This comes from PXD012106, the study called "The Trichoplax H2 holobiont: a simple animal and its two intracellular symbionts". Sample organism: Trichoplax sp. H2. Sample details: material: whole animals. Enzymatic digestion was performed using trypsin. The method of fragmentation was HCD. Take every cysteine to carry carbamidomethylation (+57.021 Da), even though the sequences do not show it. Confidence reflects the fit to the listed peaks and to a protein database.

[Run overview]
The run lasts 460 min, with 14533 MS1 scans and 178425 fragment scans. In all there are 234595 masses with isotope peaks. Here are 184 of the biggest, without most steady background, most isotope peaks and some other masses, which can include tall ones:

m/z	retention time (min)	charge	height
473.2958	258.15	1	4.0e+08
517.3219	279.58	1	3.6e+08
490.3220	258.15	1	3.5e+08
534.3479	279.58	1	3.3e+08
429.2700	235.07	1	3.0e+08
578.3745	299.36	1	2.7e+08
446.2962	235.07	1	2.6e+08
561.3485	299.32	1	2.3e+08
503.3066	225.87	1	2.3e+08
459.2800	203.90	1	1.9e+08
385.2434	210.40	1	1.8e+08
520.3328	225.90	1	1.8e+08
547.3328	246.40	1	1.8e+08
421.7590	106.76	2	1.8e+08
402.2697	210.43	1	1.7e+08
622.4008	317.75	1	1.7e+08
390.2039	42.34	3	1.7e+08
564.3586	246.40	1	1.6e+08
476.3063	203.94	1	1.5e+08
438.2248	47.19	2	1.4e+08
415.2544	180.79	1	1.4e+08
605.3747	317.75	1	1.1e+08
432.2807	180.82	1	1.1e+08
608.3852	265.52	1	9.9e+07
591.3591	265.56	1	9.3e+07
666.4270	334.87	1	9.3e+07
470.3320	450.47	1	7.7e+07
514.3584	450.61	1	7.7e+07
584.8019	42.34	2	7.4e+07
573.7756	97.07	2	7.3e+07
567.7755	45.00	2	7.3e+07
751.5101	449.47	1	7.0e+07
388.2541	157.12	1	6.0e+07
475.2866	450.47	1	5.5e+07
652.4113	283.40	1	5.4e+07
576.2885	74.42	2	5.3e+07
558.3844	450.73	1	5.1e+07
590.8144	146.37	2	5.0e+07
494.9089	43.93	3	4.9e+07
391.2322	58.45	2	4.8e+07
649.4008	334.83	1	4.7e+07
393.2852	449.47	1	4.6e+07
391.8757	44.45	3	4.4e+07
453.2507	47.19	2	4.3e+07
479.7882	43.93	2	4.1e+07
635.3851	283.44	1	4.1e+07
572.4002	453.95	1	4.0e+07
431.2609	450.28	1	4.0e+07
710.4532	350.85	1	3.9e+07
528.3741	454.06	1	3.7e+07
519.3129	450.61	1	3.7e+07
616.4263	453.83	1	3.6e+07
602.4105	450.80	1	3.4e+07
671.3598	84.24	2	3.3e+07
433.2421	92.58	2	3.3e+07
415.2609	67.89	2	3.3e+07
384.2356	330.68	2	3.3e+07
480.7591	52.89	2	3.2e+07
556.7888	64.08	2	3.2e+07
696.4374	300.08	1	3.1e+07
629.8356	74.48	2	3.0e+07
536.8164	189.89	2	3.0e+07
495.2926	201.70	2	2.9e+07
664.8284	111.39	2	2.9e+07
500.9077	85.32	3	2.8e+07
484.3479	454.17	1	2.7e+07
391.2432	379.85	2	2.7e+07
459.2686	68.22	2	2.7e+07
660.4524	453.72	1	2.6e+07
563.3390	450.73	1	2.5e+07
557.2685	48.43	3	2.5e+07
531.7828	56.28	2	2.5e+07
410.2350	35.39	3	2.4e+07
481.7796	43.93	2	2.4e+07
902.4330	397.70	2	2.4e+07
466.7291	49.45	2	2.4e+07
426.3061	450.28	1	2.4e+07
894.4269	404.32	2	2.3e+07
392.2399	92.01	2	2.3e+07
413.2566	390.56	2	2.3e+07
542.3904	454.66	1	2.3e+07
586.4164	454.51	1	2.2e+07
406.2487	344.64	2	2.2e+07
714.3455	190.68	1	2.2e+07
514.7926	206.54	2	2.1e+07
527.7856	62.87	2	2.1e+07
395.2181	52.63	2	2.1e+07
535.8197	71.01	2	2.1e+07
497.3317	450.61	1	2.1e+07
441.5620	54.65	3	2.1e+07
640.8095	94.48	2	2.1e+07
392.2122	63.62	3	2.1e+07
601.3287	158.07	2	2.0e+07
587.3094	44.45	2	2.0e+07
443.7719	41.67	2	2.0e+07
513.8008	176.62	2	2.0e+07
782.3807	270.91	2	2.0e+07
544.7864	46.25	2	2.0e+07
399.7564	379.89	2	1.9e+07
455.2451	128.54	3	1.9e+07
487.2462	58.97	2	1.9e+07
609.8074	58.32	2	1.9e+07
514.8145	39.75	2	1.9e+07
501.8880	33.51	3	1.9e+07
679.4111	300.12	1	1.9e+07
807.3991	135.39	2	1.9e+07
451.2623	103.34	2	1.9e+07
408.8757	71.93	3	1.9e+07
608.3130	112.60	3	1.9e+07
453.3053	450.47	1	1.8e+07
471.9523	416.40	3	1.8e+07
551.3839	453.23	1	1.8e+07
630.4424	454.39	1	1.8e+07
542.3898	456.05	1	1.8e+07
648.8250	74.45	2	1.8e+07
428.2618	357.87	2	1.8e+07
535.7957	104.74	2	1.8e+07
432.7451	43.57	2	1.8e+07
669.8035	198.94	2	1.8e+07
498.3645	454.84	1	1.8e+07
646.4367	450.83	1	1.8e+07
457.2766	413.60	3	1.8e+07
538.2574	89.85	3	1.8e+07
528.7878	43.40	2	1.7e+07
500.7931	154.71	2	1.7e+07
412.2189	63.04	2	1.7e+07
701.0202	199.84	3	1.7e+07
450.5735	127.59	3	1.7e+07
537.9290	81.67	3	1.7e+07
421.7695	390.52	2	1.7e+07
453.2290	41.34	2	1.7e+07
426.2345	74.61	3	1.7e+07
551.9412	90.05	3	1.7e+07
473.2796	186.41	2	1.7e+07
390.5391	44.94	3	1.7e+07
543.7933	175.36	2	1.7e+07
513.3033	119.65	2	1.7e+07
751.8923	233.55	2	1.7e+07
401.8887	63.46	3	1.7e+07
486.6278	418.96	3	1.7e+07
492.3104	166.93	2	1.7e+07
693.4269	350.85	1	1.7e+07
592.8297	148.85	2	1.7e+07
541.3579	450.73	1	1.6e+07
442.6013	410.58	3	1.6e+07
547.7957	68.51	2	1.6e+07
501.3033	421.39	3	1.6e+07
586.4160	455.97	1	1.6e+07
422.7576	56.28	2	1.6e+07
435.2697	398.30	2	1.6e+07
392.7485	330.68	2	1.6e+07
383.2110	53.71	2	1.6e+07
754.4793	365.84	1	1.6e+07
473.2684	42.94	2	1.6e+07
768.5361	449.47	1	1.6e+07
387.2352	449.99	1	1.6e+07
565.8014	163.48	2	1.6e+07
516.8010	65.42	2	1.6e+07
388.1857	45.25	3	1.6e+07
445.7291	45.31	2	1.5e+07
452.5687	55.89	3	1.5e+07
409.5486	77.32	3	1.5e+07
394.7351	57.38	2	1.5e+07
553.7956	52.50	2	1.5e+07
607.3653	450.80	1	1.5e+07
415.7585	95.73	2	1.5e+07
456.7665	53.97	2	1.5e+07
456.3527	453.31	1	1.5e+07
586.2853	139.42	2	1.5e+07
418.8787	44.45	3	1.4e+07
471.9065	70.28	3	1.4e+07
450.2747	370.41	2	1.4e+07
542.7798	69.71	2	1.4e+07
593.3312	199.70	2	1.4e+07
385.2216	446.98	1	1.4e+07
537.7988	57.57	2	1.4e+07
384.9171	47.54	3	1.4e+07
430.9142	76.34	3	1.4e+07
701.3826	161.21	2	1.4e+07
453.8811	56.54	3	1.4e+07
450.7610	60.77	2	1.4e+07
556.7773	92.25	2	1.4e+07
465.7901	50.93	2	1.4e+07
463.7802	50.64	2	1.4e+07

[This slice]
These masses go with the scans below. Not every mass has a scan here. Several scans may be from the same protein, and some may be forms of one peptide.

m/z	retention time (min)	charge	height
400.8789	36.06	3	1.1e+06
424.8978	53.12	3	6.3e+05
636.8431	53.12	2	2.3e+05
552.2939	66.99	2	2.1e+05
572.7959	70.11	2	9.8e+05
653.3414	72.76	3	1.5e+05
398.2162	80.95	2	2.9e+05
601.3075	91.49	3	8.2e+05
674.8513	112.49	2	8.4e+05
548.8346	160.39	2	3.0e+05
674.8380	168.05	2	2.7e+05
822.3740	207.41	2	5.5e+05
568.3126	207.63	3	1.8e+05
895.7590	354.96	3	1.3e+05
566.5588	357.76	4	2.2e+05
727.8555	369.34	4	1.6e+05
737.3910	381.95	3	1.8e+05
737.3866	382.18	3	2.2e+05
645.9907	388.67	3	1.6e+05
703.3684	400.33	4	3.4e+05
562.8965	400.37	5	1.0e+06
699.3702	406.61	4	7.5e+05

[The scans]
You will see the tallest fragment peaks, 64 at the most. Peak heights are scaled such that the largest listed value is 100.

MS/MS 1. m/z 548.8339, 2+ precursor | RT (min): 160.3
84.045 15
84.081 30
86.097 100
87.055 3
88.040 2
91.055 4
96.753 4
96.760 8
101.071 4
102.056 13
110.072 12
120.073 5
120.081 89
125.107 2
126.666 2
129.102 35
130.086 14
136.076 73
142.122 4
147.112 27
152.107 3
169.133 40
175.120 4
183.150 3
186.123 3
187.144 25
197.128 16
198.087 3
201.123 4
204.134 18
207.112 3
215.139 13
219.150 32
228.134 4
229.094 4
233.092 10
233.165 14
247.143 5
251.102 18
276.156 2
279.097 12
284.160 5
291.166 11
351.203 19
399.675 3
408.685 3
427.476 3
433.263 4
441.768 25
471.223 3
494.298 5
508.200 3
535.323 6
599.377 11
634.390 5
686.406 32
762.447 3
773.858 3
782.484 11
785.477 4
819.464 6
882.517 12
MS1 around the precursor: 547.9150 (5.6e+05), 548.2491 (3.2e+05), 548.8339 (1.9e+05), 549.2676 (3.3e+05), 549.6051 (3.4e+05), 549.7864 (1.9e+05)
Putative peptide: LTPVSPIIEK - confident, 99%
From: Trafficking protein particle complex subunit 13 (TRIADDRAFT_58871, B3S3W6, Trichoplax adhaerens)
Fragment annotation:
84.045 15 immonium E-H2O
84.081 30 immonium K-NH3
86.097 100 immonium L/I
87.055 3 n/a
88.040 2 n/a
91.055 4 n/a
96.753 4 n/a
96.760 8 n/a
101.071 4 n/a
102.056 13 immonium E
110.072 12 n/a
120.073 5 n/a
120.081 89 n/a
125.107 2 n/a
126.666 2 n/a
129.102 35 y1-H2O
130.086 14 y1-NH3
136.076 73 n/a
142.122 4 n/a
147.112 27 y1
152.107 3 n/a
169.133 40 n/a
175.120 4 n/a
183.150 3 n/a
186.123 3 n/a
187.144 25 a2
197.128 16 b2-H2O
198.087 3 n/a
201.123 4 n/a
204.134 18 n/a
207.112 3 n/a
215.139 13 b2
219.150 32 n/a
228.134 4 n/a
229.094 4 n/a
233.092 10 n/a
233.165 14 n/a
247.143 5 n/a
251.102 18 n/a
276.156 2 y2
279.097 12 n/a
284.160 5 internal PVS
291.166 11 n/a
351.203 19 n/a
399.675 3 n/a
408.685 3 n/a
427.476 3 n/a
433.263 4 n/a
441.768 25 y8^2
471.223 3 n/a
494.298 5 internal PVSPI
508.200 3 n/a
535.323 6 n/a
599.377 11 y5
634.390 5 n/a
686.406 32 y6
762.447 3 n/a
773.858 3 n/a
782.484 11 n/a
785.477 4 y7
819.464 6 n/a
882.517 12 y8
Probably mixed in: YDGQVAIFGK, 2+, precursor 549.29. Ions: y2 204.134, b2 279.097, y3 351.203, y5 535.323, y6 634.390, y7 762.447

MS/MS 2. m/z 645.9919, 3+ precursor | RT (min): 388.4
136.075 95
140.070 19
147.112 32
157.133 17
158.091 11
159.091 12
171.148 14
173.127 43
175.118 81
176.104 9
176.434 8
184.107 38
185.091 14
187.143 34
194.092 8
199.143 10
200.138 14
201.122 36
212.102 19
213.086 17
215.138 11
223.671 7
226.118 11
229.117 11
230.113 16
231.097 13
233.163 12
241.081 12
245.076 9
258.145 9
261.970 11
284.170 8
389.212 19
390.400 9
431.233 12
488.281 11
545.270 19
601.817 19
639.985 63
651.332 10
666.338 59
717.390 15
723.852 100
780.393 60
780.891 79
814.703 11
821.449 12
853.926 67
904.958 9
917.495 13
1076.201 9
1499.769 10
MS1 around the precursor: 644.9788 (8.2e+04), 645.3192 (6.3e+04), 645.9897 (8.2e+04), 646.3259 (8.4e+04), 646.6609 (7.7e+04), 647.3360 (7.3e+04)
Putative peptide: QTFLDELMREELQQR - confident, 99%
From: Tripeptidyl-peptidase 2 (TRIADDRAFT_61672, B3SBM8, Trichoplax adhaerens)
Fragment annotation:
136.075 95 n/a
140.070 19 n/a
147.112 32 n/a
157.133 17 n/a
158.091 11 y1-NH3
159.091 12 n/a
171.148 14 n/a
173.127 43 n/a
175.118 81 y1
176.104 9 n/a
176.434 8 n/a
184.107 38 n/a
185.091 14 n/a
187.143 34 n/a
194.092 8 n/a
199.143 10 n/a
200.138 14 n/a
201.122 36 internal LD-CO
212.102 19 b2-H2O
213.086 17 b2-NH3
215.138 11 n/a
223.671 7 n/a
226.118 11 n/a
229.117 11 internal LD
230.113 16 b2
231.097 13 n/a
233.163 12 n/a
241.081 12 n/a
245.076 9 internal DE
258.145 9 n/a
261.970 11 n/a
284.170 8 n/a
389.212 19 n/a
390.400 9 n/a
431.233 12 y3
488.281 11 n/a
545.270 19 y8^2
601.817 19 y9^2
639.985 63 precursor-H2O^3
651.332 10 n/a
666.338 59 y10^2
717.390 15 n/a
723.852 100 y11^2
780.393 60 y12^2
780.891 79 y12^2+i
814.703 11 n/a
821.449 12 n/a
853.926 67 y13^2
904.958 9 n/a
917.495 13 n/a
1076.201 9 n/a
1499.769 10 n/a

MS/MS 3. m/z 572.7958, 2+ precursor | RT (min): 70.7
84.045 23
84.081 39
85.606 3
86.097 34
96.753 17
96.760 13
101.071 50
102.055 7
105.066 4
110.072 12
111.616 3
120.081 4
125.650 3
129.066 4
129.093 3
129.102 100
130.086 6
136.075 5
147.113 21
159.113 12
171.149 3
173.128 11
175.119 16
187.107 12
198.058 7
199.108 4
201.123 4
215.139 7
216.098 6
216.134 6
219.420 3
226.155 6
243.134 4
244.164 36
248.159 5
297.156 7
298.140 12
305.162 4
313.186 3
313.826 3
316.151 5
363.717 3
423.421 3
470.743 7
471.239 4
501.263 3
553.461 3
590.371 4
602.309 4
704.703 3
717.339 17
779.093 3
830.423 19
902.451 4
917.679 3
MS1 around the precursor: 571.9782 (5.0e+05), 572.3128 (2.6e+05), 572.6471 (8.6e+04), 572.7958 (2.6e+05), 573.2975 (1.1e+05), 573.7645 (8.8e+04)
Putative peptide: VSQLDTDAAPK - confident, 99%
From: Casein kinase substrate phosphoprotein PP28 domain-containing protein (TRIADDRAFT_53641, B3RPS0, Trichoplax adhaerens)
Fragment annotation:
84.045 23 immonium Q-NH3
84.081 39 immonium K-NH3
85.606 3 n/a
86.097 34 immonium L/I
96.753 17 n/a
96.760 13 n/a
101.071 50 immonium Q
102.055 7 n/a
105.066 4 n/a
110.072 12 n/a
111.616 3 n/a
120.081 4 n/a
125.650 3 n/a
129.066 4 n/a
129.093 3 n/a
129.102 100 y1-H2O
130.086 6 y1-NH3
136.075 5 n/a
147.113 21 y1
159.113 12 a2
171.149 3 n/a
173.128 11 n/a
175.119 16 n/a
187.107 12 b2
198.058 7 n/a
199.108 4 n/a
201.123 4 n/a
215.139 7 n/a
216.098 6 n/a
216.134 6 n/a
219.420 3 n/a
226.155 6 y2-H2O
243.134 4 n/a
244.164 36 y2
248.159 5 n/a
297.156 7 b3-H2O
298.140 12 b3-NH3
305.162 4 n/a
313.186 3 n/a
313.826 3 n/a
316.151 5 n/a
363.717 3 n/a
423.421 3 n/a
470.743 7 y9-H2O^2
471.239 4 y9-NH3^2
501.263 3 y5
553.461 3 n/a
590.371 4 n/a
602.309 4 y6
704.703 3 n/a
717.339 17 y7
779.093 3 n/a
830.423 19 y8
902.451 4 n/a
917.679 3 n/a

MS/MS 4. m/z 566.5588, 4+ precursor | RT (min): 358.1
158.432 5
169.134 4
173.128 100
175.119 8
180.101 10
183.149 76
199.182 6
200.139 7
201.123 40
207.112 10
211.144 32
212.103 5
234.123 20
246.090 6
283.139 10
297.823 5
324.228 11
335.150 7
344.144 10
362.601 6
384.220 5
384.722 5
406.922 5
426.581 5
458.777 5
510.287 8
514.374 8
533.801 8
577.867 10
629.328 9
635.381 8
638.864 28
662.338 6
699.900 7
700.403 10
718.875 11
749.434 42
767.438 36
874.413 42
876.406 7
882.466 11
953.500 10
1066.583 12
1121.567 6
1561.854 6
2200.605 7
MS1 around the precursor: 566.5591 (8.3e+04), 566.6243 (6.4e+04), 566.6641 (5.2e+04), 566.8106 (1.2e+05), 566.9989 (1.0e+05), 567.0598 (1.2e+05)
Putative peptide: KEGGLGSMNIPILADPTHTLAK - fairly confident, 90%
From: thioredoxin-dependent peroxiredoxin (TRIADDRAFT_27372, B3S1P8, Trichoplax adhaerens)
Fragment annotation:
158.432 5 n/a
169.134 4 n/a
173.128 100 n/a
175.119 8 n/a
180.101 10 n/a
183.149 76 n/a
199.182 6 n/a
200.139 7 y2-H2O
201.123 40 y2-NH3
207.112 10 n/a
211.144 32 n/a
212.103 5 n/a
234.123 20 n/a
246.090 6 n/a
283.139 10 n/a
297.823 5 n/a
324.228 11 internal IPI
335.150 7 n/a
344.144 10 n/a
362.601 6 n/a
384.220 5 y7^2
384.722 5 n/a
406.922 5 n/a
426.581 5 n/a
458.777 5 n/a
510.287 8 internal PILAD
514.374 8 n/a
533.801 8 y10^2
577.867 10 n/a
629.328 9 b7
635.381 8 n/a
638.864 28 y12^2
662.338 6 n/a
699.900 7 n/a
700.403 10 n/a
718.875 11 n/a
749.434 42 y7-H2O
767.438 36 y7
874.413 42 b9
876.406 7 n/a
882.466 11 y8
953.500 10 y9
1066.583 12 y10
1121.567 6 n/a
1561.854 6 n/a
2200.605 7 n/a

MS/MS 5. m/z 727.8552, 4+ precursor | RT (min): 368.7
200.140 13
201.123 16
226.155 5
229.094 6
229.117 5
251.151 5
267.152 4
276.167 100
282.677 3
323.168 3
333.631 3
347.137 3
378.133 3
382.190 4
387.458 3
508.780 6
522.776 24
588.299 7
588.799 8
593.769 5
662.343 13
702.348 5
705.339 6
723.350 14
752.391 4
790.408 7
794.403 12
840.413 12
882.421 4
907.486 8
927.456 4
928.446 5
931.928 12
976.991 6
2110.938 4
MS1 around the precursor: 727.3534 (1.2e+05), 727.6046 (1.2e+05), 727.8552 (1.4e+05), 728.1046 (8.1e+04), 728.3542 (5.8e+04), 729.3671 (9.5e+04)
Putative peptide: none found

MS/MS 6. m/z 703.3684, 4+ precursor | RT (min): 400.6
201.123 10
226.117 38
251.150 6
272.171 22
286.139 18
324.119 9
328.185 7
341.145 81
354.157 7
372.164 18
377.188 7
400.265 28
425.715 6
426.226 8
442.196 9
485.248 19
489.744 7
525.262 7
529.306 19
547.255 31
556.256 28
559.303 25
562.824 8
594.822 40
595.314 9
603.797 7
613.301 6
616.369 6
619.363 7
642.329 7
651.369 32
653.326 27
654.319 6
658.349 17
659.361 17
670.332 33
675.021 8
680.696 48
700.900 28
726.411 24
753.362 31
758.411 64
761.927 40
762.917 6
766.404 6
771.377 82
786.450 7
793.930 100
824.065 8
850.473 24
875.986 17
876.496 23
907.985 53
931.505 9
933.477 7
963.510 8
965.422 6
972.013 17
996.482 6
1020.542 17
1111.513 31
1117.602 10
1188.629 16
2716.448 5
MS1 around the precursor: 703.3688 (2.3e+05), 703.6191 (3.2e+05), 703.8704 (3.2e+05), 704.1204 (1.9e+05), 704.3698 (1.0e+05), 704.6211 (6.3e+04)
Putative peptide: FSHLGQTPQDIADVIAALM(+15.99)KEEKPR - leaning, 75% or something else - doubtful, 25%
Fragment annotation:
201.123 10 n/a
226.117 38 internal PQ
251.150 6 internal HL
272.171 22 y2
286.139 18 internal ADV
324.119 9 n/a
328.185 7 internal DVI
341.145 81 internal PQD
354.157 7 b3-H2O
372.164 18 b3
377.188 7 b7-H2O^2
400.265 28 y3
425.715 6 b8-H2O^2
426.226 8 n/a
442.196 9 n/a
485.248 19 b4
489.744 7 b9-H2O^2
525.262 7 internal PQDIA
529.306 19 y4
547.255 31 b10-H2O^2
556.256 28 b10^2
559.303 25 y9^2
562.824 8 y10-CH4SO^2
594.822 40 y10^2
595.314 9 n/a
603.797 7 b11-H2O^2
613.301 6 n/a
616.369 6 n/a
619.363 7 y11-CH4SO^2
642.329 7 a6
651.369 32 y11^2
653.326 27 n/a
654.319 6 n/a
658.349 17 y5
659.361 17 n/a
670.332 33 b6
675.021 8 n/a
680.696 48 y18^3
700.900 28 y12^2
726.411 24 y13-CH4SO^2
753.362 31 b7-H2O
758.411 64 y13^2
761.927 40 y14-CH4SO^2
762.917 6 n/a
766.404 6 n/a
771.377 82 b7
786.450 7 y6
793.930 100 y14^2
824.065 8 n/a
850.473 24 y15^2
875.986 17 y16-CH4SO^2
876.496 23 y16-CH4SO^2+i
907.985 53 y16^2
931.505 9 n/a
933.477 7 y7
963.510 8 y17-NH3^2
965.422 6 n/a
972.013 17 y17^2
996.482 6 b9
1020.542 17 y18^2
1111.513 31 b10
1117.602 10 y9
1188.629 16 y10
2716.448 5 n/a

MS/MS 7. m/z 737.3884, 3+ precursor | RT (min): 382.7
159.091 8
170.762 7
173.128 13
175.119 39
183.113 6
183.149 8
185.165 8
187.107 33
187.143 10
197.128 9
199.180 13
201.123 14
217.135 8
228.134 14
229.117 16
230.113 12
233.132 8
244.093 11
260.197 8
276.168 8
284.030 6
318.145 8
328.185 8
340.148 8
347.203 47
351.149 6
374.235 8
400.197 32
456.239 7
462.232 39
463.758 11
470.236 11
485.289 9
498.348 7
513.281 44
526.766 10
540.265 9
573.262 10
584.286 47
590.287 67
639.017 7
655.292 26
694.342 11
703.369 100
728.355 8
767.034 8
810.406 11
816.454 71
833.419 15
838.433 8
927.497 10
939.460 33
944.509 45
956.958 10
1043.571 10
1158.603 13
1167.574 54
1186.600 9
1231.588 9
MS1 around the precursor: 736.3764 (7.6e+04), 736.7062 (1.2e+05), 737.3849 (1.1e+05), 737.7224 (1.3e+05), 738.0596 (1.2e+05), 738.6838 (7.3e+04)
Putative peptide: YVHLPAEEIDVQLLQDATR - confident, 99%
From: U6 snRNA-associated Sm-like protein LSm2 (TRIADDRAFT_53171, B3RNH8, Trichoplax adhaerens)
Fragment annotation:
159.091 8 n/a
170.762 7 n/a
173.128 13 n/a
175.119 39 y1
183.113 6 n/a
183.149 8 n/a
185.165 8 n/a
187.107 33 n/a
187.143 10 n/a
197.128 9 n/a
199.180 13 n/a
201.123 14 internal ID-CO
217.135 8 n/a
228.134 14 internal VQ
229.117 16 internal ID
230.113 12 n/a
233.132 8 n/a
244.093 11 internal QD
260.197 8 n/a
276.168 8 y2
284.030 6 n/a
318.145 8 n/a
328.185 8 internal IDV
340.148 8 n/a
347.203 47 y3
351.149 6 n/a
374.235 8 n/a
400.197 32 b3
456.239 7 n/a
462.232 39 y4
463.758 11 y8-H2O^2
470.236 11 b8^2
485.289 9 a4
498.348 7 n/a
513.281 44 b4
526.766 10 b9^2
540.265 9 internal PAEEI
573.262 10 y5-NH3
584.286 47 b10^2
590.287 67 y5
639.017 7 n/a
655.292 26 internal PAEEID
694.342 11 n/a
703.369 100 y6
728.355 8 n/a
767.034 8 n/a
810.406 11 b7
816.454 71 y7
833.419 15 n/a
838.433 8 n/a
927.497 10 y8-NH3
939.460 33 b8
944.509 45 y8
956.958 10 n/a
1043.571 10 y9
1158.603 13 y10
1167.574 54 b10
1186.600 9 n/a
1231.588 9 n/a

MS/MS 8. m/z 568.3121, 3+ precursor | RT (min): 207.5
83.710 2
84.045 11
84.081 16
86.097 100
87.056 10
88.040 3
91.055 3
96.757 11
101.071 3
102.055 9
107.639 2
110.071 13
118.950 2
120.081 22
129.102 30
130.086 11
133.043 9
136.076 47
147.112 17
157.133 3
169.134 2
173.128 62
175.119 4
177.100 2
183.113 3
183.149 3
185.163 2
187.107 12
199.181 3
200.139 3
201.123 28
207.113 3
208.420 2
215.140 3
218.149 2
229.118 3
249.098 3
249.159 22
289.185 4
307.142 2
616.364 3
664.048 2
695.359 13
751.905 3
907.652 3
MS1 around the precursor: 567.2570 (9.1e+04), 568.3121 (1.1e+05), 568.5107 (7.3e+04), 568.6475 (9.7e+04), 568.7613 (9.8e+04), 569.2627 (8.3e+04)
Putative peptide: SLLSESDKNILDVAAK - fairly confident, 90%
From: Coiled-coil domain-containing protein (TRIADDRAFT_64312, B3S9U3, Trichoplax adhaerens)
Fragment annotation:
83.710 2 n/a
84.045 11 immonium E-H2O
84.081 16 immonium K-NH3
86.097 100 immonium L/I
87.056 10 immonium N
88.040 3 immonium D
91.055 3 n/a
96.757 11 n/a
101.071 3 n/a
102.055 9 immonium E
107.639 2 n/a
110.071 13 n/a
118.950 2 n/a
120.081 22 n/a
129.102 30 y1-H2O
130.086 11 y1-NH3
133.043 9 n/a
136.076 47 n/a
147.112 17 y1
157.133 3 n/a
169.134 2 n/a
173.128 62 a2
175.119 4 n/a
177.100 2 n/a
183.113 3 b2-H2O
183.149 3 n/a
185.163 2 n/a
187.107 12 n/a
199.181 3 n/a
200.139 3 y2-H2O
201.123 28 b2
207.113 3 n/a
208.420 2 n/a
215.140 3 n/a
218.149 2 y2
229.118 3 internal LD
249.098 3 n/a
249.159 22 n/a
289.185 4 y3
307.142 2 n/a
616.364 3 y6
664.048 2 n/a
695.359 13 y13^2
751.905 3 y14^2
907.652 3 n/a

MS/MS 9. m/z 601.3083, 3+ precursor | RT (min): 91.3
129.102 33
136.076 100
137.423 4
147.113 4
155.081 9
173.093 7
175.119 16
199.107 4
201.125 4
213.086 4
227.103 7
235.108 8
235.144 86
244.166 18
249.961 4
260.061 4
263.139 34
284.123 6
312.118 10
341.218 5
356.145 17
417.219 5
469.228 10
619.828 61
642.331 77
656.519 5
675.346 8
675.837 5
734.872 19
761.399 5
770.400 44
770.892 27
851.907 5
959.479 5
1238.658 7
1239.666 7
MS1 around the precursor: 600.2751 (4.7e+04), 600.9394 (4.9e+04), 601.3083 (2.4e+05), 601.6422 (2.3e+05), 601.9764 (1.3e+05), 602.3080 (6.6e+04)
Putative peptide: VYATEPEELKPQQNR - confident, 99%
From: Casein kinase substrate phosphoprotein PP28 domain-containing protein (TRIADDRAFT_53641, B3RPS0, Trichoplax adhaerens)
Fragment annotation:
129.102 33 n/a
136.076 100 immonium Y
137.423 4 n/a
147.113 4 n/a
155.081 9 internal AT-H2O
173.093 7 internal AT
175.119 16 y1
199.107 4 internal EP-CO
201.125 4 n/a
213.086 4 n/a
227.103 7 internal EP
235.108 8 internal YA
235.144 86 a2
244.166 18 n/a
249.961 4 n/a
260.061 4 n/a
263.139 34 b2
284.123 6 n/a
312.118 10 n/a
341.218 5 n/a
356.145 17 internal EPE
417.219 5 y3
469.228 10 internal PEEL
619.828 61 y10^2
642.331 77 y5
656.519 5 n/a
675.346 8 y11-H2O^2
675.837 5 y11-NH3^2
734.872 19 y12^2
761.399 5 n/a
770.400 44 n/a
770.892 27 n/a
851.907 5 n/a
959.479 5 n/a
1238.658 7 y10
1239.666 7 y10+i

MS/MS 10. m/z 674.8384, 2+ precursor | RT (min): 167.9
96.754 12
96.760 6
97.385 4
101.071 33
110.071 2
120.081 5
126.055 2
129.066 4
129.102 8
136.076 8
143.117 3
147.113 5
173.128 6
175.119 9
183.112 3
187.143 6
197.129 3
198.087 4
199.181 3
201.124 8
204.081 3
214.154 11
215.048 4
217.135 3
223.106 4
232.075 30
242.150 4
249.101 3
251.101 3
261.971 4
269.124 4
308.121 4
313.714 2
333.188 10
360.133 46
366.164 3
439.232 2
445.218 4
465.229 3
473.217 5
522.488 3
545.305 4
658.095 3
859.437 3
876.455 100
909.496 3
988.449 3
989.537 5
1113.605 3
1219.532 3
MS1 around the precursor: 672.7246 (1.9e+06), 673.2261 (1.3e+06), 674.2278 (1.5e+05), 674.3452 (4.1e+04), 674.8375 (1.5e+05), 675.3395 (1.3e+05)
Putative peptide: ACQIPFSPSSVR - confident, 99%
From: Tripeptidyl-peptidase 2 (TRIADDRAFT_61672, B3SBM8, Trichoplax adhaerens)
Fragment annotation:
96.754 12 n/a
96.760 6 n/a
97.385 4 n/a
101.071 33 immonium Q
110.071 2 n/a
120.081 5 immonium F
126.055 2 n/a
129.066 4 n/a
129.102 8 n/a
136.076 8 n/a
143.117 3 n/a
147.113 5 n/a
173.128 6 n/a
175.119 9 y1
183.112 3 n/a
187.143 6 n/a
197.129 3 n/a
198.087 4 n/a
199.181 3 n/a
201.124 8 n/a
204.081 3 a2
214.154 11 internal QI-CO
215.048 4 n/a
217.135 3 n/a
223.106 4 n/a
232.075 30 b2
242.150 4 internal QI
249.101 3 n/a
251.101 3 n/a
261.971 4 n/a
269.124 4 n/a
308.121 4 n/a
313.714 2 n/a
333.188 10 n/a
360.133 46 b3
366.164 3 n/a
439.232 2 n/a
445.218 4 n/a
465.229 3 n/a
473.217 5 b4
522.488 3 n/a
545.305 4 y5
658.095 3 n/a
859.437 3 y8-NH3
876.455 100 y8
909.496 3 n/a
988.449 3 b9
989.537 5 y9
1113.605 3 n/a
1219.532 3 n/a

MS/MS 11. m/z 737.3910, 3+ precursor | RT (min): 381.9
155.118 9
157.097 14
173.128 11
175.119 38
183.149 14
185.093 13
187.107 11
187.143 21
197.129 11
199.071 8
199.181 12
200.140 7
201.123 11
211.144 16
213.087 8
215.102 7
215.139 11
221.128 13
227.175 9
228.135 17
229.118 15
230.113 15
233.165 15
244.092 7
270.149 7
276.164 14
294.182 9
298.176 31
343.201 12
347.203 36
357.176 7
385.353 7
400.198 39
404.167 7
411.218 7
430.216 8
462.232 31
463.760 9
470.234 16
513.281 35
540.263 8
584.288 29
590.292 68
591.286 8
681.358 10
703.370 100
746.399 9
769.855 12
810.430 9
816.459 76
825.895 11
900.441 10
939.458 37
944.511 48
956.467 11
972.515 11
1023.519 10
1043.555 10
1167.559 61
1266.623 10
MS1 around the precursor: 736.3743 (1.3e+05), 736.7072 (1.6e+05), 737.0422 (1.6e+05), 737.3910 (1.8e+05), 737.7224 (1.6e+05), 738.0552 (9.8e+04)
The same precursor as scan 7. Shared peaks include that scan's y1, y2, y3, y4, y5, y6, y7 and y8.
Putative peptide: YVHLPAEEIDVQLLQDATR - fairly confident, 90%
From: U6 snRNA-associated Sm-like protein LSm2 (TRIADDRAFT_53171, B3RNH8, Trichoplax adhaerens)
Fragment annotation:
155.118 9 n/a
157.097 14 n/a
173.128 11 n/a
175.119 38 y1
183.149 14 internal LP-CO
185.093 13 n/a
187.107 11 internal DV-CO
187.143 21 n/a
197.129 11 n/a
199.071 8 n/a
199.181 12 internal LL-CO
200.140 7 internal VQ-CO
201.123 11 internal ID-CO
211.144 16 internal LP
213.087 8 n/a
215.102 7 internal DV
215.139 11 n/a
221.128 13 n/a
227.175 9 internal LL
228.135 17 internal VQ
229.118 15 internal ID
230.113 15 n/a
233.165 15 n/a
244.092 7 internal QD
270.149 7 n/a
276.164 14 y2
294.182 9 n/a
298.176 31 n/a
343.201 12 n/a
347.203 36 y3
357.176 7 internal LQD
385.353 7 n/a
400.198 39 b3
404.167 7 n/a
411.218 7 n/a
430.216 8 n/a
462.232 31 y4
463.760 9 y8-H2O^2
470.234 16 b8^2
513.281 35 b4
540.263 8 internal PAEEI
584.288 29 b10^2
590.292 68 y5
591.286 8 n/a
681.358 10 b6
703.370 100 y6
746.399 9 n/a
769.855 12 n/a
810.430 9 b7
816.459 76 y7
825.895 11 n/a
900.441 10 n/a
939.458 37 b8
944.511 48 y8
956.467 11 n/a
972.515 11 n/a
1023.519 10 n/a
1043.555 10 n/a
1167.559 61 b10
1266.623 10 b11

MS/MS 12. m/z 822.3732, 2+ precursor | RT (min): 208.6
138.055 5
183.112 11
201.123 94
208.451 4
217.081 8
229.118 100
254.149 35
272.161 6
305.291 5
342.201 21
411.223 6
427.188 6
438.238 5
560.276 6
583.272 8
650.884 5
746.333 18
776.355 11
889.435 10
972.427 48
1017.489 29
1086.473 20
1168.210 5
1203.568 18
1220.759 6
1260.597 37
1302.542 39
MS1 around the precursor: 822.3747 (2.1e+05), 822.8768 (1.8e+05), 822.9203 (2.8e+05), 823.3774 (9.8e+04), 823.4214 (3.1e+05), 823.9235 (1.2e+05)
Putative peptide: DLISENPEYSDSFK - fairly confident, 90%
From: Coiled-coil domain-containing protein (TRIADDRAFT_64312, B3S9U3, Trichoplax adhaerens)
Fragment annotation:
138.055 5 n/a
183.112 11 n/a
201.123 94 a2
208.451 4 n/a
217.081 8 internal SE
229.118 100 b2
254.149 35 n/a
272.161 6 n/a
305.291 5 n/a
342.201 21 b3
411.223 6 b4-H2O
427.188 6 n/a
438.238 5 n/a
560.276 6 n/a
583.272 8 y5
650.884 5 n/a
746.333 18 y6
776.355 11 n/a
889.435 10 n/a
972.427 48 y8
1017.489 29 n/a
1086.473 20 y9
1168.210 5 n/a
1203.568 18 n/a
1220.759 6 n/a
1260.597 37 n/a
1302.542 39 y11

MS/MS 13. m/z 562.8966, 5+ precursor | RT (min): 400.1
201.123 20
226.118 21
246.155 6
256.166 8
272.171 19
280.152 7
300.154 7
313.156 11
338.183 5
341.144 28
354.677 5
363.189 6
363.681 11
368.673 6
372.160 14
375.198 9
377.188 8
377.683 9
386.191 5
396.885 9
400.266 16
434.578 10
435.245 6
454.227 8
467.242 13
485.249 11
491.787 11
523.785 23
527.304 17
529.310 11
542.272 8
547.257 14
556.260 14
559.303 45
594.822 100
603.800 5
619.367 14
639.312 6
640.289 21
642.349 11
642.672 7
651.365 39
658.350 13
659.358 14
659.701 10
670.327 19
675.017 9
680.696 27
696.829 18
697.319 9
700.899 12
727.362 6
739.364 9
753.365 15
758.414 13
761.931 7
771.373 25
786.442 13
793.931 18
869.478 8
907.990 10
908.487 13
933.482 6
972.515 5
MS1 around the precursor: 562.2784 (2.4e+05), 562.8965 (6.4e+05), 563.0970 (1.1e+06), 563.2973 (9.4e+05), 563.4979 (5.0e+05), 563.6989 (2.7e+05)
Putative peptide: FSHLGQTPQDIADVIAALM(+15.99)KEEKPR - leaning, 75% or something else - doubtful, 25%
Fragment annotation:
201.123 20 n/a
226.118 21 internal PQ
246.155 6 n/a
256.166 8 internal IAA
272.171 19 y2
280.152 7 n/a
300.154 7 internal DIA
313.156 11 n/a
338.183 5 internal SHL
341.144 28 internal PQD
354.677 5 n/a
363.189 6 n/a
363.681 11 n/a
368.673 6 n/a
372.160 14 b3
375.198 9 n/a
377.188 8 b7-H2O^2
377.683 9 b7-NH3^2
386.191 5 b7^2
396.885 9 y10^3
400.266 16 y3
434.578 10 y11^3
435.245 6 y7-CH4SO^2
454.227 8 internal PQDI
467.242 13 y7^2
485.249 11 b4
491.787 11 y8-CH4SO^2
523.785 23 y8^2
527.304 17 y9-CH4SO^2
529.310 11 y4
542.272 8 b5
547.257 14 b10-H2O^2
556.260 14 b10^2
559.303 45 y9^2
594.822 100 y10^2
603.800 5 b11-H2O^2
619.367 14 y11-CH4SO^2
639.312 6 b12-H2O^2
640.289 21 internal PQDIAD
642.349 11 n/a
642.672 7 n/a
651.365 39 y11^2
658.350 13 y5
659.358 14 n/a
659.701 10 n/a
670.327 19 b6
675.017 9 n/a
680.696 27 y18^3
696.829 18 b13-H2O^2
697.319 9 b13-NH3^2
700.899 12 y12^2
727.362 6 n/a
739.364 9 n/a
753.365 15 b7-H2O
758.414 13 y13^2
761.931 7 y14-CH4SO^2
771.373 25 b7
786.442 13 y6
793.931 18 y14^2
869.478 8 y7-CH4SO
907.990 10 y16^2
908.487 13 y16^2+i
933.482 6 y7
972.515 5 n/a

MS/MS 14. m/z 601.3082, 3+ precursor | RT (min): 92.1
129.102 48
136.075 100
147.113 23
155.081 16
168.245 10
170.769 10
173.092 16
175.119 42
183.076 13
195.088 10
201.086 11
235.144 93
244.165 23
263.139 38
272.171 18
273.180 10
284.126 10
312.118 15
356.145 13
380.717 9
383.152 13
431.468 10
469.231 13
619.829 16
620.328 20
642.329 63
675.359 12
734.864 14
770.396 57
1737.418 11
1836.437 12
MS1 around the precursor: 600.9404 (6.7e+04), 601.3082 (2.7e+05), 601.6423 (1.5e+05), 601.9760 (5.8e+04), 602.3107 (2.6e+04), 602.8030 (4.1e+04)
The same precursor as scan 9. Shared peaks include scan 9's b2, y1, y5, y10^2 and y12^2.
Putative peptide: VYATEPEELKPQQNR - fairly confident, 90%
From: Casein kinase substrate phosphoprotein PP28 domain-containing protein (TRIADDRAFT_53641, B3RPS0, Trichoplax adhaerens)
Fragment annotation:
129.102 48 n/a
136.075 100 immonium Y
147.113 23 n/a
155.081 16 internal AT-H2O
168.245 10 n/a
170.769 10 n/a
173.092 16 internal AT
175.119 42 y1
183.076 13 n/a
195.088 10 n/a
201.086 11 n/a
235.144 93 a2
244.165 23 n/a
263.139 38 b2
272.171 18 n/a
273.180 10 n/a
284.126 10 n/a
312.118 15 n/a
356.145 13 internal EPE
380.717 9 n/a
383.152 13 n/a
431.468 10 n/a
469.231 13 internal PEEL
619.829 16 y10^2
620.328 20 b11-H2O^2
642.329 63 y5
675.359 12 n/a
734.864 14 y12^2
770.396 57 y13^2
1737.418 11 n/a
1836.437 12 n/a

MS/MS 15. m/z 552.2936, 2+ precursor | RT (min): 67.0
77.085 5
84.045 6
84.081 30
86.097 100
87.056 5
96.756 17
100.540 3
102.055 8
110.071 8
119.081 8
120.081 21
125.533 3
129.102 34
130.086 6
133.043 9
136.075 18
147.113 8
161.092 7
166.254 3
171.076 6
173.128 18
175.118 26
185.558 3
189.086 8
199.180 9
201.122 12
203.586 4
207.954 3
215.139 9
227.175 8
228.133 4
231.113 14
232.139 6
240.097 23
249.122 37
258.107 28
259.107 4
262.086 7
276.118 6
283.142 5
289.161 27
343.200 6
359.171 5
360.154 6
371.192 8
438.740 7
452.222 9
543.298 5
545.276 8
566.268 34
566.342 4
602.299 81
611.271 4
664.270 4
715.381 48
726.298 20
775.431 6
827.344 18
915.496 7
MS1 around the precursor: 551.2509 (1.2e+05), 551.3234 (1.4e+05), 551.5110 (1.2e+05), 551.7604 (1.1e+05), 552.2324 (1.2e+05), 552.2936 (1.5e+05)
Putative peptide: TSSLLGGNQAR - confident, 99%
From: Large ribosomal subunit protein uL10m (TRIADDRAFT_54455, B3RS31, Trichoplax adhaerens)
Fragment annotation:
77.085 5 n/a
84.045 6 immonium Q-NH3
84.081 30 n/a
86.097 100 immonium L/I
87.056 5 immonium N
96.756 17 n/a
100.540 3 n/a
102.055 8 n/a
110.071 8 n/a
119.081 8 n/a
120.081 21 n/a
125.533 3 n/a
129.102 34 n/a
130.086 6 n/a
133.043 9 n/a
136.075 18 n/a
147.113 8 n/a
161.092 7 a2
166.254 3 n/a
171.076 6 b2-H2O
173.128 18 n/a
175.118 26 y1
185.558 3 n/a
189.086 8 b2
199.180 9 n/a
201.122 12 n/a
203.586 4 n/a
207.954 3 n/a
215.139 9 n/a
227.175 8 n/a
228.133 4 internal LGG
231.113 14 n/a
232.139 6 n/a
240.097 23 n/a
249.122 37 n/a
258.107 28 b3-H2O
259.107 4 n/a
262.086 7 n/a
276.118 6 b3
283.142 5 n/a
289.161 27 n/a
343.200 6 n/a
359.171 5 n/a
360.154 6 n/a
371.192 8 b4-H2O
438.740 7 n/a
452.222 9 n/a
543.298 5 n/a
545.276 8 y5
566.268 34 n/a
566.342 4 n/a
602.299 81 y6
611.271 4 n/a
664.270 4 n/a
715.381 48 y7
726.298 20 n/a
775.431 6 n/a
827.344 18 n/a
915.496 7 y9
Probably mixed in: EFTCNYGGR, 2+, precursor 552.23. Ions: y2 232.139, y3 289.161, y4 452.222, y5 566.268, y6 726.298, y7 827.344

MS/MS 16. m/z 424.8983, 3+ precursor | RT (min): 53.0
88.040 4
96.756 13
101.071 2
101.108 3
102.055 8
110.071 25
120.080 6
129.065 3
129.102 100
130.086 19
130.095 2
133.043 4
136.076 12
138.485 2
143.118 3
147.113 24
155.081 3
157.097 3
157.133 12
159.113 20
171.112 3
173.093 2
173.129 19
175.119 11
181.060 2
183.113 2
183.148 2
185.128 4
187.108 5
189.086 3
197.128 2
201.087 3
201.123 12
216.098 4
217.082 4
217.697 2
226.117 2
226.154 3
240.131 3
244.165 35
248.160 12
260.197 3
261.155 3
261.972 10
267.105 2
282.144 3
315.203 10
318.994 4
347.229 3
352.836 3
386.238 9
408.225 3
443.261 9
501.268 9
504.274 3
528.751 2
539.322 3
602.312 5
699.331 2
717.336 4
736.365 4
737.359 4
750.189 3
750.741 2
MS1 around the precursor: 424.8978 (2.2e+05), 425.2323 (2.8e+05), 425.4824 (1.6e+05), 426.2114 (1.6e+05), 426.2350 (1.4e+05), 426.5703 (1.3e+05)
Against scan 3, the neutral mass is about 128.10 Da heavier. Shared peaks include scan 3's y1, y2, y5, y6 and y7. Moved by the same mass: that scan's b2 to 315.203 (b3 here).
Putative peptide: KVSQLDTDAAPK - confident, 99%
From: Casein kinase substrate phosphoprotein PP28 domain-containing protein (TRIADDRAFT_53641, B3RPS0, Trichoplax adhaerens)
Fragment annotation:
88.040 4 immonium D
96.756 13 n/a
101.071 2 immonium Q
101.108 3 a1
102.055 8 n/a
110.071 25 n/a
120.080 6 n/a
129.065 3 n/a
129.102 100 y1-H2O
130.086 19 y1-NH3
130.095 2 n/a
133.043 4 n/a
136.076 12 n/a
138.485 2 n/a
143.118 3 n/a
147.113 24 y1
155.081 3 n/a
157.097 3 n/a
157.133 12 n/a
159.113 20 n/a
171.112 3 n/a
173.093 2 n/a
173.129 19 n/a
175.119 11 n/a
181.060 2 n/a
183.113 2 n/a
183.148 2 n/a
185.128 4 n/a
187.108 5 n/a
189.086 3 n/a
197.128 2 n/a
201.087 3 n/a
201.123 12 n/a
216.098 4 n/a
217.082 4 n/a
217.697 2 n/a
226.117 2 n/a
226.154 3 y2-H2O
240.131 3 n/a
244.165 35 y2
248.160 12 n/a
260.197 3 n/a
261.155 3 n/a
261.972 10 n/a
267.105 2 n/a
282.144 3 n/a
315.203 10 b3
318.994 4 n/a
347.229 3 n/a
352.836 3 n/a
386.238 9 y4
408.225 3 n/a
443.261 9 b4
501.268 9 y5
504.274 3 n/a
528.751 2 n/a
539.322 3 b5-NH3
602.312 5 y6
699.331 2 y7-H2O
717.336 4 y7
736.365 4 n/a
737.359 4 n/a
750.189 3 n/a
750.741 2 n/a

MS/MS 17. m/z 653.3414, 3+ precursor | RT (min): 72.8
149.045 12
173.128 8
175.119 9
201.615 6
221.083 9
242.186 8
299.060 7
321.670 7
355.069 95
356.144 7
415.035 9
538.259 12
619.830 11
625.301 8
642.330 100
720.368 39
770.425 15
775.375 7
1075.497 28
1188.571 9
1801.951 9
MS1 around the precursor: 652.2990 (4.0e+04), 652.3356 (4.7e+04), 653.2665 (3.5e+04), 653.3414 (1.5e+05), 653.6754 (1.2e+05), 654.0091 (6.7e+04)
Relative to scan 9, the neutral mass is about 156.10 Da heavier. Shared peaks include that scan's y1, y5 and y10^2.
Putative peptide: RVYATEPEELKPQQNR - fairly confident, 90%
From: Casein kinase substrate phosphoprotein PP28 domain-containing protein (TRIADDRAFT_53641, B3RPS0, Trichoplax adhaerens)
Fragment annotation:
149.045 12 n/a
173.128 8 n/a
175.119 9 y1
201.615 6 n/a
221.083 9 n/a
242.186 8 internal LK
299.060 7 n/a
321.670 7 y5^2
355.069 95 n/a
356.144 7 internal EPE
415.035 9 n/a
538.259 12 b9^2
619.830 11 y10^2
625.301 8 y5-NH3
642.330 100 y5
720.368 39 b6
770.425 15 y6
775.375 7 n/a
1075.497 28 b9
1188.571 9 n/a
1801.951 9 n/a

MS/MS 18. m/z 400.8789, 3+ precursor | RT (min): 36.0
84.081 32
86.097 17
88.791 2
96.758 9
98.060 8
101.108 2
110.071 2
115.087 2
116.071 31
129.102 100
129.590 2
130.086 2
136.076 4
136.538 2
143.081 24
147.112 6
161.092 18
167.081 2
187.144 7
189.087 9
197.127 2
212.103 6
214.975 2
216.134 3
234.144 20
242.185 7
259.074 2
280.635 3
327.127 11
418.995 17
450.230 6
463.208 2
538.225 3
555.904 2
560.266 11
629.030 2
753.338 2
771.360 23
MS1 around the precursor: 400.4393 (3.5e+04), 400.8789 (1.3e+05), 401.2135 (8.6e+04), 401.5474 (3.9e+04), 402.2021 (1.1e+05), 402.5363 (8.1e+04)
Putative peptide: STIKPNPNDSK - confident, 99%
From: thioredoxin-dependent peroxiredoxin (TRIADDRAFT_27372, B3S1P8, Trichoplax adhaerens)
Fragment annotation:
84.081 32 immonium K-NH3
86.097 17 immonium L/I
88.791 2 n/a
96.758 9 n/a
98.060 8 n/a
101.108 2 immonium K
110.071 2 n/a
115.087 2 n/a
116.071 31 n/a
129.102 100 y1-H2O
129.590 2 n/a
130.086 2 y1-NH3
136.076 4 n/a
136.538 2 n/a
143.081 24 n/a
147.112 6 y1
161.092 18 a2
167.081 2 n/a
187.144 7 n/a
189.087 9 b2
197.127 2 n/a
212.103 6 n/a
214.975 2 n/a
216.134 3 y2-H2O
234.144 20 y2
242.185 7 n/a
259.074 2 n/a
280.635 3 y5^2
327.127 11 internal PND
418.995 17 n/a
450.230 6 y8^2
463.208 2 y4
538.225 3 internal PNPND
555.904 2 n/a
560.266 11 y5
629.030 2 n/a
753.338 2 y7-H2O
771.360 23 y7

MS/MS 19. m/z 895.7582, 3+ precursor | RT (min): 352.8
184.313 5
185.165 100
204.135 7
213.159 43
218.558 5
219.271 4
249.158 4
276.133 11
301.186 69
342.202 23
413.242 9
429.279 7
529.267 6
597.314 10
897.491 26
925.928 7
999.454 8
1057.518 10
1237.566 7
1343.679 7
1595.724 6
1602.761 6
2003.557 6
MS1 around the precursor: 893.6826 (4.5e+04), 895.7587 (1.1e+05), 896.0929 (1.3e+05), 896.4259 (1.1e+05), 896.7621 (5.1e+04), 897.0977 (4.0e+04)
Putative peptide: LVEAFQFTDEYGEVCPANWKPGK - fairly confident, 90%
From: thioredoxin-dependent peroxiredoxin (TRIADDRAFT_27372, B3S1P8, Trichoplax adhaerens)
Fragment annotation:
184.313 5 n/a
185.165 100 a2
204.135 7 y2
213.159 43 b2
218.558 5 n/a
219.271 4 n/a
249.158 4 n/a
276.133 11 internal FQ
301.186 69 y3
342.202 23 b3
413.242 9 b4
429.279 7 y4
529.267 6 y9^2
597.314 10 internal PANWK
897.491 26 y8
925.928 7 y16^2
999.454 8 y17^2
1057.518 10 y9
1237.566 7 n/a
1343.679 7 n/a
1595.724 6 n/a
1602.761 6 n/a
2003.557 6 n/a

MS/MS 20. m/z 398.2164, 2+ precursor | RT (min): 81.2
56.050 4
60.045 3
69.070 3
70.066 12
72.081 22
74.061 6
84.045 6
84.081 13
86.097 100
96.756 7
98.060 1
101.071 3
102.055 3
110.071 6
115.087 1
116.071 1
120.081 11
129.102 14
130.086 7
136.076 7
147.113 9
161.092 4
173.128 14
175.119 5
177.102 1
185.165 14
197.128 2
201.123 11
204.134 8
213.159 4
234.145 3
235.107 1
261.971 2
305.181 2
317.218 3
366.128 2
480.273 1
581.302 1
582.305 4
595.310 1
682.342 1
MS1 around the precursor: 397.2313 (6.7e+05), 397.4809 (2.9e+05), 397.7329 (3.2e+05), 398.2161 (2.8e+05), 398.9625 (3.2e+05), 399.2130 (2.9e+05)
Putative peptide: LSDYLGK - confident, 99%
From: thioredoxin-dependent peroxiredoxin (TRIADDRAFT_27372, B3S1P8, Trichoplax adhaerens)
Fragment annotation:
56.050 4 n/a
60.045 3 immonium S
69.070 3 n/a
70.066 12 n/a
72.081 22 n/a
74.061 6 n/a
84.045 6 n/a
84.081 13 immonium K-NH3
86.097 100 immonium L/I
96.756 7 n/a
98.060 1 n/a
101.071 3 n/a
102.055 3 n/a
110.071 6 n/a
115.087 1 n/a
116.071 1 n/a
120.081 11 n/a
129.102 14 y1-H2O
130.086 7 y1-NH3
136.076 7 immonium Y
147.113 9 y1
161.092 4 n/a
173.128 14 a2
175.119 5 n/a
177.102 1 n/a
185.165 14 n/a
197.128 2 n/a
201.123 11 b2
204.134 8 y2
213.159 4 n/a
234.145 3 n/a
235.107 1 n/a
261.971 2 n/a
305.181 2 n/a
317.218 3 y3
366.128 2 internal SDY
480.273 1 n/a
581.302 1 n/a
582.305 4 n/a
595.310 1 y5
682.342 1 y6

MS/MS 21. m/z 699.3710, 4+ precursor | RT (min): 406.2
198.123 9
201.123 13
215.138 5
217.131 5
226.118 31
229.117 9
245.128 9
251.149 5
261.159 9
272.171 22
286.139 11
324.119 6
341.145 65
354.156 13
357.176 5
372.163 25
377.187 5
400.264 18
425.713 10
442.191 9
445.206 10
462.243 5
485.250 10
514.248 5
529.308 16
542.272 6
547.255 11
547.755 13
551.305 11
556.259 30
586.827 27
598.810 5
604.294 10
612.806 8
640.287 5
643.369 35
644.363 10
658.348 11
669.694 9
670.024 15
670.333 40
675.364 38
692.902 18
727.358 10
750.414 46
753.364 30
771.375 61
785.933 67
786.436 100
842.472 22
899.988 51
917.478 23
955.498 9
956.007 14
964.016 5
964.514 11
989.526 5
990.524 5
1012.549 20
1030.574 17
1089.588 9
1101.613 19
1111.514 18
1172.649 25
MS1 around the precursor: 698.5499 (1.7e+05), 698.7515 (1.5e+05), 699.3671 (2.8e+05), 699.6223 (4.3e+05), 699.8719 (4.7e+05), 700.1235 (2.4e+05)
Putative peptide: FSHLGQTPQDIADVIAALMKEEKPR - leaning, 75% or something else - doubtful, 25%
Fragment annotation:
198.123 9 internal PQ-CO
201.123 13 internal DI-CO
215.138 5 n/a
217.131 5 n/a
226.118 31 internal PQ
229.117 9 internal DI
245.128 9 n/a
251.149 5 internal HL
261.159 9 n/a
272.171 22 y2
286.139 11 internal ADV
324.119 6 n/a
341.145 65 internal PQD
354.156 13 b3-H2O
357.176 5 internal QDI
372.163 25 b3
377.187 5 b7-H2O^2
400.264 18 y3
425.713 10 b8-H2O^2
442.191 9 internal TPQD
445.206 10 n/a
462.243 5 n/a
485.250 10 b4
514.248 5 n/a
529.308 16 y4
542.272 6 b5
547.255 11 b10-H2O^2
547.755 13 b10-NH3^2
551.305 11 y9^2
556.259 30 b10^2
586.827 27 y10^2
598.810 5 n/a
604.294 10 b11-NH3^2
612.806 8 b11^2
640.287 5 n/a
643.369 35 y11^2
644.363 10 n/a
658.348 11 y5
669.694 9 n/a
670.024 15 n/a
670.333 40 b6
675.364 38 y18^3
692.902 18 y12^2
727.358 10 n/a
750.414 46 y13^2
753.364 30 b7-H2O
771.375 61 b7
785.933 67 y14^2
786.436 100 y6
842.472 22 y15^2
899.988 51 y16^2
917.478 23 y7
955.498 9 y17-NH3^2
956.007 14 y17-NH3^2+i
964.016 5 y17^2
964.514 11 y17^2+i
989.526 5 n/a
990.524 5 n/a
1012.549 20 y18^2
1030.574 17 y8
1089.588 9 n/a
1101.613 19 y9
1111.514 18 b10
1172.649 25 y10

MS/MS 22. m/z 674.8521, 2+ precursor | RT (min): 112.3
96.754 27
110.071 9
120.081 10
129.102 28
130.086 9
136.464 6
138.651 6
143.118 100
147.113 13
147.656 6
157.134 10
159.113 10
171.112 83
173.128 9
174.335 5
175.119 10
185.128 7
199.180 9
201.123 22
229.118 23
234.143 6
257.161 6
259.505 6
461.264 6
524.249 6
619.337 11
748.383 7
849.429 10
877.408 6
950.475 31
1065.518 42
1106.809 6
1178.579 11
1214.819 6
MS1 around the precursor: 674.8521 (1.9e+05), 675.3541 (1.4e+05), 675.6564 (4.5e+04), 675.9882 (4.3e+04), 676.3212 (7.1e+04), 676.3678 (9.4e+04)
Putative peptide: AVIDTTETGNLSK - confident, 99%
From: Tripeptidyl-peptidase 2 (TRIADDRAFT_61672, B3SBM8, Trichoplax adhaerens)
Fragment annotation:
96.754 27 n/a
110.071 9 n/a
120.081 10 n/a
129.102 28 y1-H2O
130.086 9 y1-NH3
136.464 6 n/a
138.651 6 n/a
143.118 100 a2
147.113 13 y1
147.656 6 n/a
157.134 10 n/a
159.113 10 n/a
171.112 83 b2
173.128 9 internal LS-CO
174.335 5 n/a
175.119 10 n/a
185.128 7 n/a
199.180 9 n/a
201.123 22 internal LS
229.118 23 internal ID
234.143 6 y2
257.161 6 n/a
259.505 6 n/a
461.264 6 y4
524.249 6 y10-H2O^2
619.337 11 y6
748.383 7 y7
849.429 10 y8
877.408 6 n/a
950.475 31 y9
1065.518 42 y10
1106.809 6 n/a
1178.579 11 y11
1214.819 6 n/a

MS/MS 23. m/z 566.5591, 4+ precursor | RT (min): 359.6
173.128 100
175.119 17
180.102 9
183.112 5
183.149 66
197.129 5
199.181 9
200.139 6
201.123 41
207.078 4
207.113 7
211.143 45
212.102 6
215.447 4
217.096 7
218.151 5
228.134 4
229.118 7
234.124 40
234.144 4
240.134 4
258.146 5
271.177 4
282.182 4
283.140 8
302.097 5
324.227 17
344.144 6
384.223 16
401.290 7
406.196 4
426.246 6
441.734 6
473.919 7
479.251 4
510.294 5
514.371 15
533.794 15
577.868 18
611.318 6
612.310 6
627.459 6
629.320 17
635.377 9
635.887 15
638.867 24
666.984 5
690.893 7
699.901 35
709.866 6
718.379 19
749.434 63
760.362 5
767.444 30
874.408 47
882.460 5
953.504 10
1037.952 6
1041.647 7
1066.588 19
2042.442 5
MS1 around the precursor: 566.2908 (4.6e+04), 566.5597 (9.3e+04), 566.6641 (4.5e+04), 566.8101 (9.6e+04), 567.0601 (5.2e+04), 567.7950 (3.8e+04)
Same precursor as scan 4, but 2 min later. Shared peaks include that scan's b9, y7, y7^2, y8, y9, y10, y10^2 and y12^2.
Putative peptide: KEGGLGSMNIPILADPTHTLAK - confident, 99%
From: thioredoxin-dependent peroxiredoxin (TRIADDRAFT_27372, B3S1P8, Trichoplax adhaerens)
Fragment annotation:
173.128 100 n/a
175.119 17 n/a
180.102 9 n/a
183.112 5 n/a
183.149 66 n/a
197.129 5 n/a
199.181 9 n/a
200.139 6 y2-H2O
201.123 41 y2-NH3
207.078 4 n/a
207.113 7 n/a
211.143 45 n/a
212.102 6 n/a
215.447 4 n/a
217.096 7 n/a
218.151 5 y2
228.134 4 internal GGL
229.118 7 n/a
234.124 40 n/a
234.144 4 n/a
240.134 4 b2-H2O
258.146 5 b2
271.177 4 n/a
282.182 4 n/a
283.140 8 n/a
302.097 5 n/a
324.227 17 internal IPI
344.144 6 n/a
384.223 16 y7^2
401.290 7 n/a
406.196 4 n/a
426.246 6 y12^3
441.734 6 y8^2
473.919 7 n/a
479.251 4 n/a
510.294 5 internal PILAD
514.371 15 n/a
533.794 15 y10^2
577.868 18 n/a
611.318 6 b18^3
612.310 6 b7-NH3
627.459 6 n/a
629.320 17 b7
635.377 9 n/a
635.887 15 n/a
638.867 24 y12^2
666.984 5 n/a
690.893 7 n/a
699.901 35 n/a
709.866 6 n/a
718.379 19 n/a
749.434 63 y7-H2O
760.362 5 b8
767.444 30 y7
874.408 47 b9
882.460 5 y8
953.504 10 y9
1037.952 6 n/a
1041.647 7 n/a
1066.588 19 y10
2042.442 5 n/a

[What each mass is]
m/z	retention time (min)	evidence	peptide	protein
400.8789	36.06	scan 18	STIKPNPNDSK	thioredoxin-dependent peroxiredoxin (B3S1P8)
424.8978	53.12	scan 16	KVSQLDTDAAPK	Casein kinase substrate phosphoprotein PP28 domain-containing protein (B3RPS0)
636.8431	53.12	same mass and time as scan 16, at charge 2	KVSQLDTDAAPK	Casein kinase substrate phosphoprotein PP28 domain-containing protein (B3RPS0)
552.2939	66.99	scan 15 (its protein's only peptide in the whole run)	TSSLLGGNQAR	Large ribosomal subunit protein uL10m (B3RS31) (rests on one peptide)
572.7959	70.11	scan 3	VSQLDTDAAPK	Casein kinase substrate phosphoprotein PP28 domain-containing protein (B3RPS0)
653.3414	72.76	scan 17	RVYATEPEELKPQQNR	Casein kinase substrate phosphoprotein PP28 domain-containing protein (B3RPS0)
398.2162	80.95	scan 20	LSDYLGK	thioredoxin-dependent peroxiredoxin (B3S1P8)
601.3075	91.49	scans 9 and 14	VYATEPEELKPQQNR	Casein kinase substrate phosphoprotein PP28 domain-containing protein (B3RPS0)
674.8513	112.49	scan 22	AVIDTTETGNLSK	Tripeptidyl-peptidase 2 (B3SBM8)
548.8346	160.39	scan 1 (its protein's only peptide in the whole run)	LTPVSPIIEK	Trafficking protein particle complex subunit 13 (B3S3W6) (rests on one peptide)
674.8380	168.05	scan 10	ACQIPFSPSSVR	Tripeptidyl-peptidase 2 (B3SBM8)
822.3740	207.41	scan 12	DLISENPEYSDSFK	Coiled-coil domain-containing protein (B3S9U3)
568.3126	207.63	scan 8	SLLSESDKNILDVAAK	Coiled-coil domain-containing protein (B3S9U3)
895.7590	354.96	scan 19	LVEAFQFTDEYGEVCPANWKPGK	thioredoxin-dependent peroxiredoxin (B3S1P8)
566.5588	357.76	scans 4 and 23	KEGGLGSMNIPILADPTHTLAK	thioredoxin-dependent peroxiredoxin (B3S1P8)
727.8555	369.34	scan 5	unassigned	-
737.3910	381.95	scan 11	YVHLPAEEIDVQLLQDATR	U6 snRNA-associated Sm-like protein LSm2 (B3RNH8)
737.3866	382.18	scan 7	YVHLPAEEIDVQLLQDATR	U6 snRNA-associated Sm-like protein LSm2 (B3RNH8)
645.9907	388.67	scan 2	QTFLDELMREELQQR	Tripeptidyl-peptidase 2 (B3SBM8)
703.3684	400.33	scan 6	FSHLGQTPQDIADVIAALM(+15.99)KEEKPR (uncertain)	-
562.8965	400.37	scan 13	FSHLGQTPQDIADVIAALM(+15.99)KEEKPR (uncertain)	-
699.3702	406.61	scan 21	FSHLGQTPQDIADVIAALMKEEKPR (uncertain)	-

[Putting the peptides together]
- Scans 2, 10 and 22: 3 peptides of Tripeptidyl-peptidase 2 (TRIADDRAFT_61672, B3SBM8, Trichoplax adhaerens). These scans cover residues 205-219, 271-283 and 531-542 of its 1185 residues.
- Scans 3, 9, 14, 16 and 17: 4 peptides of Casein kinase substrate phosphoprotein PP28 domain-containing protein (TRIADDRAFT_53641, B3RPS0, Trichoplax adhaerens). These scans cover residues 14-29 and 77-88 of its 166 residues.
- Scans 4, 18, 19, 20 and 23: 4 peptides of thioredoxin-dependent peroxiredoxin (TRIADDRAFT_27372, B3S1P8, Trichoplax adhaerens). These scans cover residues 28-34, 90-111 and 156-189 of its 195 residues.
- Scans 8 and 12: 2 peptides of Coiled-coil domain-containing protein (TRIADDRAFT_64312, B3S9U3, Trichoplax adhaerens). These scans cover residues 130-143 and 154-169 of its 213 residues.